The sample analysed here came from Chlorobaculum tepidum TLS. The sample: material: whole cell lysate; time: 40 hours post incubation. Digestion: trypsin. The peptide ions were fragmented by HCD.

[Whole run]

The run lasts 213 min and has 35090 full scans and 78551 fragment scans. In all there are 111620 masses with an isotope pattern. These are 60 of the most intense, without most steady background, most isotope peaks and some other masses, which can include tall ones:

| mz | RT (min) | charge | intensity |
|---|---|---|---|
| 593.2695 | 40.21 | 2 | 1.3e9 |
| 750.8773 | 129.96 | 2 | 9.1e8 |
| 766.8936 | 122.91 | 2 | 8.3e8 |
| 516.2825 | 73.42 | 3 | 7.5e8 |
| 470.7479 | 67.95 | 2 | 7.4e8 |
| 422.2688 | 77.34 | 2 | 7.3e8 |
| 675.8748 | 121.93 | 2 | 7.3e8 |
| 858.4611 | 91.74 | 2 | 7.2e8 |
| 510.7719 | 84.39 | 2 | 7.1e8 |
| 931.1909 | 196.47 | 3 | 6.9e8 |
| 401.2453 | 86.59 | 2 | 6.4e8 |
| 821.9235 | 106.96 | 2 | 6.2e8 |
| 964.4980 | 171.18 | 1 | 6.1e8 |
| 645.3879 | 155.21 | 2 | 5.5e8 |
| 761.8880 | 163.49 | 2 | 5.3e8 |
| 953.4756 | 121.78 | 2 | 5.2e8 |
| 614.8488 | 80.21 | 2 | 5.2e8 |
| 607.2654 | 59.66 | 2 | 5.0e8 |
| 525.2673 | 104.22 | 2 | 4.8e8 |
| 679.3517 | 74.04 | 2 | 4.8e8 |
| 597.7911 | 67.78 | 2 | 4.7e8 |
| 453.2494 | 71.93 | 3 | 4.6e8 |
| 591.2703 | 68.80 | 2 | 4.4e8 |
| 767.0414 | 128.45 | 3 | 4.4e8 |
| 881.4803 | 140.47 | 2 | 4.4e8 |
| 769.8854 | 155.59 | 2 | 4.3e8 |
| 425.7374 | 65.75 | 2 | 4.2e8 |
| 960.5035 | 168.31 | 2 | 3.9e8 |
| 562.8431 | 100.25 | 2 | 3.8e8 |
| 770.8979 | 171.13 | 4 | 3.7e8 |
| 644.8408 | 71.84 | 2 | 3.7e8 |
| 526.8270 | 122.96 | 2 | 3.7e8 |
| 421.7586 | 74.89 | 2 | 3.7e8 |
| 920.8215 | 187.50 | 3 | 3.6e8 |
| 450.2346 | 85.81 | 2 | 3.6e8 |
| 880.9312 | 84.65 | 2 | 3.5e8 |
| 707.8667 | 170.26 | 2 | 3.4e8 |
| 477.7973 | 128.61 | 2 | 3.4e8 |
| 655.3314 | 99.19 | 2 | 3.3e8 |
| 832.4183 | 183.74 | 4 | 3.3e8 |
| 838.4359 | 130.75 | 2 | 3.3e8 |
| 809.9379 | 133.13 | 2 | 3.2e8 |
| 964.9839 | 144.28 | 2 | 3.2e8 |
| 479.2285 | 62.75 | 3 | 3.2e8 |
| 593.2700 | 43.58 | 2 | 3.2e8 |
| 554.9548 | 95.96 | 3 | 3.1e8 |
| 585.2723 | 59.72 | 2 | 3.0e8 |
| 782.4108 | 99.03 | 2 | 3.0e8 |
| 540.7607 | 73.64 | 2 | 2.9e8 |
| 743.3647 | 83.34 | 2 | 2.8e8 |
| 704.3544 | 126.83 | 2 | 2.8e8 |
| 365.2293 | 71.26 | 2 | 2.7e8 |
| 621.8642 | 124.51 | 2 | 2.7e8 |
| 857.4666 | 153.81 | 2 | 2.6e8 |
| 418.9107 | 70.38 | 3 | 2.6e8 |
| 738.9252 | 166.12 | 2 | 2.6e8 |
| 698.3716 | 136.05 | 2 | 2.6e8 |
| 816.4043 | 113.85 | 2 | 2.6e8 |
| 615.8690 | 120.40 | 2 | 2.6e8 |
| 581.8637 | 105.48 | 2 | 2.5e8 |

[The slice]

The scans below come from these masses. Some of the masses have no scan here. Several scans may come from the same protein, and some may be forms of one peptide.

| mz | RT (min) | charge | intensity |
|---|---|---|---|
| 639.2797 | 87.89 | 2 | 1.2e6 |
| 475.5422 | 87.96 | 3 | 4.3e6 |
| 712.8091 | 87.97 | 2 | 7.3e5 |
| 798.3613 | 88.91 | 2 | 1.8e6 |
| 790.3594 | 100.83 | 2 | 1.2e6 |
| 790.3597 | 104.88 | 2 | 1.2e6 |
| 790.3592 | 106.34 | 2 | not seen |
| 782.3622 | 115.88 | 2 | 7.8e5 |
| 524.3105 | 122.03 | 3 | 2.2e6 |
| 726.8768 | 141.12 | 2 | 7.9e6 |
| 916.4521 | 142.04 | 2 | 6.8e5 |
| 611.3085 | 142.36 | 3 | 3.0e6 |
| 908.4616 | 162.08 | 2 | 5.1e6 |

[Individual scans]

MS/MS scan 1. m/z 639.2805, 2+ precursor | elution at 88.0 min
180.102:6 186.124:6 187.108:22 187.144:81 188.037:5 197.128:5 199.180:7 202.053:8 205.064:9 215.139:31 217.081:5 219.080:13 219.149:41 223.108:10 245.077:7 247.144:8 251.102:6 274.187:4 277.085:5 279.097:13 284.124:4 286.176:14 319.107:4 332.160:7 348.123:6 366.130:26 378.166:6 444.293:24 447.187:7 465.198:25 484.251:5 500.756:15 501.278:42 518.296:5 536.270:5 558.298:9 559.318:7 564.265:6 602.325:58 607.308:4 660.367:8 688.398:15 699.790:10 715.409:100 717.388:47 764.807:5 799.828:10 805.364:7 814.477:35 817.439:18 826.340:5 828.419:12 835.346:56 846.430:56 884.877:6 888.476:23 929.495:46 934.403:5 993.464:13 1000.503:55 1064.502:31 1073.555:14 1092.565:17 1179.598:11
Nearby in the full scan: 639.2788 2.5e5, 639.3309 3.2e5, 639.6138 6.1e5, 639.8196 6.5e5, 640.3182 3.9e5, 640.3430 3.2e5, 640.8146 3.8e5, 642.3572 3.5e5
Peptide: no confident match

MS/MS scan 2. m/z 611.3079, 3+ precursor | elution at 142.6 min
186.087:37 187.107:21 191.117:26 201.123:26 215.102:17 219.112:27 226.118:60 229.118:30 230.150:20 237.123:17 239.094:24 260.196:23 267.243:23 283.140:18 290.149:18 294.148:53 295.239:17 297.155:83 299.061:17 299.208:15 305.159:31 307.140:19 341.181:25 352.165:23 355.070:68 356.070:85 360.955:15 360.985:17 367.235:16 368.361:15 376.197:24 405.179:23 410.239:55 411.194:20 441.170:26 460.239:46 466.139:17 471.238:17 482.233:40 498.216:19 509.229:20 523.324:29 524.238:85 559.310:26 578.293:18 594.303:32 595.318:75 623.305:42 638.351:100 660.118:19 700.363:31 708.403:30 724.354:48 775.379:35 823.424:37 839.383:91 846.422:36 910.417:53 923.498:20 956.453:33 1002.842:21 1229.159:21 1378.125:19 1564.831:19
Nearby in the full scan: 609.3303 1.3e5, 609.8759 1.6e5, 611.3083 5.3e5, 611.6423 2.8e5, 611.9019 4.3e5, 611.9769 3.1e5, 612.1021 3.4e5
Peptide: NAPQALIDVADTVTEM(ox)K
ID confidence: 99%
Runners-up: none
Source protein: corrinoid adenosyltransferase (btuR, Q8KDV3)
Peak labels: 186.087 b2; 230.150 y2-CH4SO; 283.140 b3; 294.148 y2; 297.155 internal-APQ; 405.179 y3-H2O; 410.239 internal-PQAL; 411.194 b4; 460.239 y4-CH4SO; 482.233 b5; 523.324 internal-PQALI; 524.238 y4; 559.310 y5-CH4SO; 578.293 b6-NH3; 595.318 b6; 623.305 y5; 638.351 internal-PQALID; 708.403 b7; 724.354 y6; 775.379 y7-CH4SO; 823.424 b8; 839.383 y7; 846.422 y8-CH4SO; 910.417 y8

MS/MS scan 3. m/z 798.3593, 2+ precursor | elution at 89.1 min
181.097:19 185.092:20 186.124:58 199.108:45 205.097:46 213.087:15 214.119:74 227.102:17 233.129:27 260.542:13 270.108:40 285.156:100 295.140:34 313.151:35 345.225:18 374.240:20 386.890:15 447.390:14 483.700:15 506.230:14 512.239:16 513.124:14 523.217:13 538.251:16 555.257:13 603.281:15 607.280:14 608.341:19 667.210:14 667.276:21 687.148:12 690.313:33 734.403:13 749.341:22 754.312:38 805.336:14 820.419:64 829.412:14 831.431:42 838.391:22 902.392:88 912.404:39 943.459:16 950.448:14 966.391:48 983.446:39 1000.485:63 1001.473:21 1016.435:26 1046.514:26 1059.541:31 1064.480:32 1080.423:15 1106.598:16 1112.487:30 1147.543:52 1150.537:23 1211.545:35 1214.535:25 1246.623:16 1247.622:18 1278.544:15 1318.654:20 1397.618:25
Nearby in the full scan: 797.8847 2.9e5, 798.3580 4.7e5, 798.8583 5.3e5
Peptide: GFLPTNPDSPM(ox)M(ox)EK
ID confidence: 40%
Runners-up: none
Source protein: corrinoid adenosyltransferase (btuR, Q8KDV3), if the peptide is right
Peak labels: 205.097 b2; 483.700 y8++; 506.230 y4-CH4SO; 603.281 y5-CH4SO; 667.276 y5; 690.313 y6-CH4SO; 754.312 y6; 805.336 y7-CH4SO; 902.392 y8-CH4SO; 912.404 b9-NH3; 966.391 y8; 1016.435 y9-CH4SO; 1080.423 y9; 1214.535 y11-CH4SO; 1278.544 y11

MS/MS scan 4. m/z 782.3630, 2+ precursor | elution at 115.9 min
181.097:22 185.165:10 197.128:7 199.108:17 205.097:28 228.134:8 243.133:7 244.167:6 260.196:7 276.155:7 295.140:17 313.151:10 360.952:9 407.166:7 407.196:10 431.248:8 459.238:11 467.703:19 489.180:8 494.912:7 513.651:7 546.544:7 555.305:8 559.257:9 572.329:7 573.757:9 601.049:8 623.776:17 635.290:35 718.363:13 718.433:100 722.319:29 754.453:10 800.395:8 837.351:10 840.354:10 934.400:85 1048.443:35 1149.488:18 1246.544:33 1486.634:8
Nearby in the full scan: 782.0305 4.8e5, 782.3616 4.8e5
Peptide: GFLPTNPDSPMMEK
ID confidence: 99%
Runners-up: none
Source protein: corrinoid adenosyltransferase (btuR, Q8KDV3)
Peak labels: 181.097 internal-PT-H2O; 199.108 internal-PT; 205.097 b2; 276.155 y2; 295.140 internal-PTN-H2O; 313.151 internal-PTN; 407.196 y3; 467.703 y8++; 489.180 internal-PMME; 623.776 y11++; 635.290 y5; 722.319 y6; 837.351 y7; 934.400 y8; 1048.443 y9; 1149.488 y10; 1246.544 y11

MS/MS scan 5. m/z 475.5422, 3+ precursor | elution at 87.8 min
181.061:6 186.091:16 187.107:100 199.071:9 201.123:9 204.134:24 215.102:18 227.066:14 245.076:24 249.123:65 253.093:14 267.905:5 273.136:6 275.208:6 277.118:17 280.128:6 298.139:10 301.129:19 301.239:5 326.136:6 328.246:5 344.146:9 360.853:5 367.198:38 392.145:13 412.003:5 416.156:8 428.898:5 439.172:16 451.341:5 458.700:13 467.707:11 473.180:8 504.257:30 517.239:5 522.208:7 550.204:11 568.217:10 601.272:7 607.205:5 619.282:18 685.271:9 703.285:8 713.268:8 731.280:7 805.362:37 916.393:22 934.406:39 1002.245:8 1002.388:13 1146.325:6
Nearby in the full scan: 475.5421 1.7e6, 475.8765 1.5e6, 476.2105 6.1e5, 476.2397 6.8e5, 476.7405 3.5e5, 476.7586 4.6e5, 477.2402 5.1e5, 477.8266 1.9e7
Peptide: FEDVEWDHYGK
ID confidence: 99%
Runners-up: none
Source protein: corrinoid adenosyltransferase (btuR, Q8KDV3)
Peak labels: 187.107 y2-NH3; 204.134 y2; 215.102 internal-DV; 227.066 internal-ED-H2O; 245.076 internal-ED; 249.123 a2; 253.093 internal-DH; 273.136 internal-HY-CO; 277.118 b2; 301.129 internal-HY; 326.136 internal-EDV-H2O; 344.146 internal-EDV; 367.198 y3; 392.145 b3; 416.156 internal-DHY; 439.172 internal-WDH; 458.700 y7-H2O++; 467.707 y7++; 473.180 internal-DHYG; 504.257 y4; 517.239 y8++; 568.217 internal-EWDH; 601.272 y5-H2O; 619.282 y5; 805.362 y6; 916.393 y7-H2O; 934.406 y7

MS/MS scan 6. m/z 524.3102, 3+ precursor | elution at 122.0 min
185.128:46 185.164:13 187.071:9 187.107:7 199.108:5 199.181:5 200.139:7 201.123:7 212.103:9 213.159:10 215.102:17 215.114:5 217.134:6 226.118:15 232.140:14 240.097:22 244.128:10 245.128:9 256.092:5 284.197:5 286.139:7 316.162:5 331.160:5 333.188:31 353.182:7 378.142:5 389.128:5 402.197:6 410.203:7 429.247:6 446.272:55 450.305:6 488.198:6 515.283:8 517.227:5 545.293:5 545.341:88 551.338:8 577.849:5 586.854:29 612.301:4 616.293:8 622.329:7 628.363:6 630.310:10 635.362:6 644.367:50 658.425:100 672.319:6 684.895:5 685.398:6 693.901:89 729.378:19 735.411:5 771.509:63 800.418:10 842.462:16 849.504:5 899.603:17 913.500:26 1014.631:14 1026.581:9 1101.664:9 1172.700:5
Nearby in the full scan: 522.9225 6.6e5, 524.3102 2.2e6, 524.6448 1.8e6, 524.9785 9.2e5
Peptide: AIVDASDKIIVLTGR
ID confidence: 99%
Runners-up: none
Source protein: corrinoid adenosyltransferase (btuR, Q8KDV3)
Peak labels: 185.128 b2; 185.164 internal-IV-CO; 187.071 internal-DA; 187.107 internal-VD-CO; 213.159 internal-IV; 215.102 internal-VD; 215.114 y2-NH3; 232.140 y2; 244.128 internal-DK; 284.197 b3; 286.139 internal-VDA; 316.162 y3-NH3; 331.160 internal-SDK; 333.188 y3; 389.128 internal-DASD; 402.197 internal-ASDK; 429.247 y4-NH3; 446.272 y4; 450.305 y8++; 545.341 y5; 551.338 y10++; 577.849 y11-H2O++; 586.854 y11++; 635.362 y12-H2O++; 644.367 y12++; 658.425 y6; 672.319 b7; 684.895 y13-H2O++; 685.398 y13-H2O++ isotope; 693.901 y13++; 771.509 y7; 800.418 b8; 899.603 y8; 913.500 b9; 1014.631 y9; 1026.581 b10; 1101.664 y10; 1172.700 y11

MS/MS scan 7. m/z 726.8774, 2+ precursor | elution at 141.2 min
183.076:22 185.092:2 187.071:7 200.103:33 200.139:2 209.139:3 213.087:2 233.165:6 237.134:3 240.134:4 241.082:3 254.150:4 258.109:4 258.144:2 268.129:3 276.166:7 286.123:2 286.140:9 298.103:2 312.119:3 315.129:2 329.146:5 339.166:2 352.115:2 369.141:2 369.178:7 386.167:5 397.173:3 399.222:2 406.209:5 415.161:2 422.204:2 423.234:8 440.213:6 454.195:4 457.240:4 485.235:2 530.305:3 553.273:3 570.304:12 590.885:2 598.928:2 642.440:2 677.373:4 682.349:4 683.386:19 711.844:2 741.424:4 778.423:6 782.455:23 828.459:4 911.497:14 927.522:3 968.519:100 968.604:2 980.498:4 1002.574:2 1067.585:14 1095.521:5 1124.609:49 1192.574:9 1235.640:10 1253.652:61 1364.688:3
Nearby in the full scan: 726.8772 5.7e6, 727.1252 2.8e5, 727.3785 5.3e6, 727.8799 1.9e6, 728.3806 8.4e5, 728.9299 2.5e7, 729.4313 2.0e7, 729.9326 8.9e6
Peptide: AQEGVGEVLFFTR
ID confidence: 99%
Runners-up: none
Source protein: corrinoid adenosyltransferase (btuR, Q8KDV3)
Peak labels: 183.076 b2-NH3; 187.071 internal-EG; 200.103 b2; 258.109 internal-QE; 268.129 internal-EGV-H2O; 276.166 y2; 286.140 internal-EGV; 312.119 b3-NH3; 315.129 internal-QEG; 329.146 b3; 369.141 b4-NH3; 386.167 b4; 399.222 internal-GEVL; 406.209 y3-NH3; 423.234 y3; 457.240 a5; 485.235 b5; 553.273 y4-NH3; 570.304 y4; 682.349 y12-H2O++; 683.386 y5; 782.455 y6; 911.497 y7; 968.519 y8; 1067.585 y9; 1124.609 y10; 1235.640 y11-H2O; 1253.652 y11; 1364.688 y12-NH3

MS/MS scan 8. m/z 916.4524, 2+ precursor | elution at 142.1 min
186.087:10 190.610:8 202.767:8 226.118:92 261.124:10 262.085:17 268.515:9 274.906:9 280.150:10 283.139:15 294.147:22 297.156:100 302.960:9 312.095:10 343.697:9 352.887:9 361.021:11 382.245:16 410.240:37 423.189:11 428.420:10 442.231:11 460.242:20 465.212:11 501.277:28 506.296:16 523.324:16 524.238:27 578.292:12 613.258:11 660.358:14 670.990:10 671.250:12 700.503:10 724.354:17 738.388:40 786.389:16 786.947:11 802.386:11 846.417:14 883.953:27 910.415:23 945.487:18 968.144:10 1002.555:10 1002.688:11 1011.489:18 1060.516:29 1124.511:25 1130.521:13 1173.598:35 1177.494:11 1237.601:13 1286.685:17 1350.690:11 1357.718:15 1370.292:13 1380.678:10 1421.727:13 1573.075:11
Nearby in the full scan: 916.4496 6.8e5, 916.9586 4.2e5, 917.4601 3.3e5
The same neutral mass as scan 2, at another charge. Shared peaks include that scan's b2, b3, y2, y4, y6 and y8.
Peptide: NAPQALIDVADTVTEM(ox)K
ID confidence: 90%
Runners-up: none
Source protein: corrinoid adenosyltransferase (btuR, Q8KDV3)
Peak labels: 186.087 b2; 283.139 b3; 294.147 y2; 423.189 y3; 460.242 y4-CH4SO; 465.212 b5-NH3; 524.238 y4; 578.292 b6-NH3; 660.358 y6-CH4SO; 724.354 y6; 846.417 y8-CH4SO; 910.415 y8; 945.487 y9-CH4SO; 1060.516 y10-CH4SO; 1124.511 y10; 1173.598 y11-CH4SO; 1237.601 y11; 1286.685 y12-CH4SO; 1350.690 y12; 1357.718 y13-CH4SO; 1421.727 y13

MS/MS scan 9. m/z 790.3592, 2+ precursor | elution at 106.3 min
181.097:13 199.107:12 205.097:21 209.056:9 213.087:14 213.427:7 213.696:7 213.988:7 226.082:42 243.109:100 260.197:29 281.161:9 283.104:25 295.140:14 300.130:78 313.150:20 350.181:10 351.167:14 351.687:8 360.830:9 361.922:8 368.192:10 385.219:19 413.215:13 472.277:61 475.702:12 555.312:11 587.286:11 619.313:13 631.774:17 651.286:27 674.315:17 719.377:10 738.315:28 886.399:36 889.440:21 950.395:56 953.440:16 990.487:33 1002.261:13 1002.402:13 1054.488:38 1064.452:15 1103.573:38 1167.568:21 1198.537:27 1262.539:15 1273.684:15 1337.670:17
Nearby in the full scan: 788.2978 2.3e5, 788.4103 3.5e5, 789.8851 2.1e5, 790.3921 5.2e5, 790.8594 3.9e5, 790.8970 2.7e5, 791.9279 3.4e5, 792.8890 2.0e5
Compared with scan 4, this peptide measures about 15.99 Da heavier. The peaks in common include that scan's b2. Shifted by that mass, divided by the ion's charge: that scan's y5 to 651.286, y6 to 738.315, y8 to 950.395, y8++ to 475.702, y11 to 1262.539.
Peptide: GFLPTNPDSPMM(ox)EK
ID confidence: 55%
Runners-up: GFLPTNPDSPM(ox)MEK [35%]
The fragments leave the site open.
Source protein: corrinoid adenosyltransferase (btuR, Q8KDV3)
Peak labels (first sequence): 205.097 b2; 475.702 y8++; 587.286 y5-CH4SO; 631.774 y11++; 651.286 y5; 674.315 y6-CH4SO; 738.315 y6; 886.399 y8-CH4SO; 950.395 y8; 1198.537 y11-CH4SO; 1262.539 y11
Probably co-isolated: NQGIITGNYM(ox)PDLK, charge 2, m/z 790.39; its peaks: 243.109 b2; 260.197 y2; 300.130 b3; 413.215 b4; 472.277 y4; 619.313 y5; 953.440 y8; 1054.488 y9; 1167.568 y10; 1337.670 y12

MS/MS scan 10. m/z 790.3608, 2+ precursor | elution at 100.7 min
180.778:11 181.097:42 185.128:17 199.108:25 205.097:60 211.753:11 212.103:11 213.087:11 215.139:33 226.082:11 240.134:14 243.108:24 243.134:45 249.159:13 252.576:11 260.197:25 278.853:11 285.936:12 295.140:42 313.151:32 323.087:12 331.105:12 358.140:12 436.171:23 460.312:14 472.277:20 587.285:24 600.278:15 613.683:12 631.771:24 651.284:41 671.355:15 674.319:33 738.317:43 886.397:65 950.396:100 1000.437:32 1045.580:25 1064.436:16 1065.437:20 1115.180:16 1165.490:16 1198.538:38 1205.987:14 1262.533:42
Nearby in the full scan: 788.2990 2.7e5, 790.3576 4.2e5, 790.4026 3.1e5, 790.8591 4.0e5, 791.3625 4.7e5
Against scan 4, this peptide measures about 16.00 Da heavier. The peaks in common include scan 4's b2. Moved by the same mass: scan 4's y5 to 651.284, y6 to 738.317, y8 to 950.396, y9 to 1064.436, y10 to 1165.490.
Peptide: GFLPTNPDSPMM(ox)EK
ID confidence: 65%
Runners-up: GFLPTNPDSPM(ox)MEK [35%]
The fragments leave the site open.
Source protein: corrinoid adenosyltransferase (btuR, Q8KDV3)
Peak labels (first sequence): 205.097 b2; 295.140 internal-PTN-H2O; 313.151 internal-PTN; 587.285 y5-CH4SO; 631.771 y11++; 651.284 y5; 674.319 y6-CH4SO; 738.317 y6; 886.397 y8-CH4SO; 950.396 y8; 1000.437 y9-CH4SO; 1064.436 y9; 1065.437 y9 isotope; 1165.490 y10; 1198.538 y11-CH4SO; 1262.533 y11

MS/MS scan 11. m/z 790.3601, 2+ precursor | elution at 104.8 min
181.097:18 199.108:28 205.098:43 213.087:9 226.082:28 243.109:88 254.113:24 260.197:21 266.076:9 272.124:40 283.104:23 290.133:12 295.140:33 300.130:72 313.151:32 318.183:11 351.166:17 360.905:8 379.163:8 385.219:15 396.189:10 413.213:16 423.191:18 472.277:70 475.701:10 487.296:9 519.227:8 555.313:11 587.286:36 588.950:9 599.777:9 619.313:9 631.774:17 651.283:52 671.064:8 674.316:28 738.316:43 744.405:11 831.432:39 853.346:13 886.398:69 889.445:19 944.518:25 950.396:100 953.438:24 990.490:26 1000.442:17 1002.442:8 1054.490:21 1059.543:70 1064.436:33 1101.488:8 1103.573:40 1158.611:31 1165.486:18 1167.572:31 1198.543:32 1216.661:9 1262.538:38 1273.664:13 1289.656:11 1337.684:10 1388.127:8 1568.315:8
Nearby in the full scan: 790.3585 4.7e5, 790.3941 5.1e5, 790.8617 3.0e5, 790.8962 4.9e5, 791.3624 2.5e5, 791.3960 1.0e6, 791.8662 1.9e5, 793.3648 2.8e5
Against scan 4, the neutral mass is about 15.99 Da heavier. The peaks in common include scan 4's b2. Moved by the same mass: that scan's y3 to 423.191, y5 to 651.283, y6 to 738.316, y7 to 853.346, y8 to 950.396.
Peptide: GFLPTNPDSPMM(ox)EK
ID confidence: 95%
Runners-up: none
Source protein: corrinoid adenosyltransferase (btuR, Q8KDV3)
Peak labels: 205.098 b2; 295.140 internal-PTN-H2O; 313.151 internal-PTN; 318.183 b3; 423.191 y3; 475.701 y8++; 587.286 y5-CH4SO; 599.777 y11-CH4SO++; 631.774 y11++; 651.283 y5; 674.316 y6-CH4SO; 738.316 y6; 853.346 y7; 886.398 y8-CH4SO; 950.396 y8; 1000.442 y9-CH4SO; 1064.436 y9; 1101.488 y10-CH4SO; 1165.486 y10; 1198.543 y11-CH4SO; 1262.538 y11
Probably co-isolated: NQGIITGNYM(ox)PDLK, charge 2, m/z 790.39; its peaks: 243.109 b2; 260.197 y2; 300.130 b3; 413.213 b4; 472.277 y4; 619.313 y5; 953.438 y8; 1054.490 y9; 1167.572 y10; 1337.684 y12

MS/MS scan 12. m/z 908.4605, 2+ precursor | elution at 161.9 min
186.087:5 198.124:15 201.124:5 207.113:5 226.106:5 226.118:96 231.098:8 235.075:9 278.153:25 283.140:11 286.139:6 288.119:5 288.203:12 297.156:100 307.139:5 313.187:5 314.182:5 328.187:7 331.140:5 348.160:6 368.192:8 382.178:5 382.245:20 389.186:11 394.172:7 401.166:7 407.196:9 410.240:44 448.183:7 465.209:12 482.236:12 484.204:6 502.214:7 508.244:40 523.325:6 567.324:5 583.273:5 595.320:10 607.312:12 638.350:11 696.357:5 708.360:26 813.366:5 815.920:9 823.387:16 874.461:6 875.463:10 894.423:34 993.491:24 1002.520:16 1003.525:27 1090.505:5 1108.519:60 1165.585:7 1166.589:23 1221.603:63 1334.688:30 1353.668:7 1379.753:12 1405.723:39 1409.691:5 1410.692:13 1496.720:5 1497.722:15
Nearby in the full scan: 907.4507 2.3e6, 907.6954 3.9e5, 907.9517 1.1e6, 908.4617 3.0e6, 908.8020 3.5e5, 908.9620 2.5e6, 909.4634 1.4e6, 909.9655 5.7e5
Relative to scan 8, this peptide measures about 15.98 Da lighter. The peaks in common include that scan's b2 and b3. Shifted by that mass: that scan's y3 to 407.196, y4 to 508.244, y6 to 708.360, y8 to 894.423, y10 to 1108.519.
Peptide: NAPQALIDVADTVTEMK
ID confidence: 99%
Runners-up: none
Source protein: corrinoid adenosyltransferase (btuR, Q8KDV3)
Peak labels: 186.087 b2; 198.124 internal-PQ-CO; 201.124 internal-TV; 226.118 internal-PQ; 231.098 internal-TE; 278.153 y2; 283.140 b3; 286.139 internal-DVA; 288.119 internal-ADT; 297.156 internal-APQ; 313.187 internal-QAL; 328.187 internal-IDV; 368.192 internal-APQA; 389.186 y3-H2O; 394.172 b4-NH3; 401.166 internal-DVAD; 407.196 y3; 410.240 internal-PQAL; 465.209 b5-NH3; 482.236 b5; 508.244 y4; 523.325 internal-PQALI; 567.324 a6; 595.320 b6; 607.312 y5; 638.350 internal-PQALID; 708.360 y6; 815.920 y15++; 823.387 y7; 894.423 y8; 993.491 y9; 1090.505 y10-H2O; 1108.519 y10; 1221.603 y11; 1334.688 y12; 1405.723 y13

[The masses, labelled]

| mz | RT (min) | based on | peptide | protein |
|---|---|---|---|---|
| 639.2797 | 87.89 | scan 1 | no label | - |
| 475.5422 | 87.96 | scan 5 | FEDVEWDHYGK | btuR |
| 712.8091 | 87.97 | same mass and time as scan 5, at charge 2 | FEDVEWDHYGK | btuR |
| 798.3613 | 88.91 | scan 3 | GFLPTNPDSPM(ox)M(ox)EK (only a guess) | btuR, if the peptide is right |
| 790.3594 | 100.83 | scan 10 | GFLPTNPDSPMM(ox)EK (site uncertain) | btuR |
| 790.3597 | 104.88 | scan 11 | GFLPTNPDSPMM(ox)EK | btuR |
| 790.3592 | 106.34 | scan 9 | GFLPTNPDSPMM(ox)EK (site uncertain) | btuR |
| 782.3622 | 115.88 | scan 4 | GFLPTNPDSPMMEK | btuR |
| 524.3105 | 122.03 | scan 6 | AIVDASDKIIVLTGR | btuR |
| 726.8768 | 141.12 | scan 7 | AQEGVGEVLFFTR | btuR |
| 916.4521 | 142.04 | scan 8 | NAPQALIDVADTVTEM(ox)K | btuR |
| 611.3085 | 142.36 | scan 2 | NAPQALIDVADTVTEM(ox)K | btuR |
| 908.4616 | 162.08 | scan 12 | NAPQALIDVADTVTEMK | btuR |

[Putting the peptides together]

- Scans 2, 4, 5, 6, 7, 8, 9, 10, 11 and 12: 5 peptides of corrinoid adenosyltransferase (btuR, Q8KDV3). These scans cover residues 42-79 and 125-156 of its 174 residues. Scan 3 may belong here too.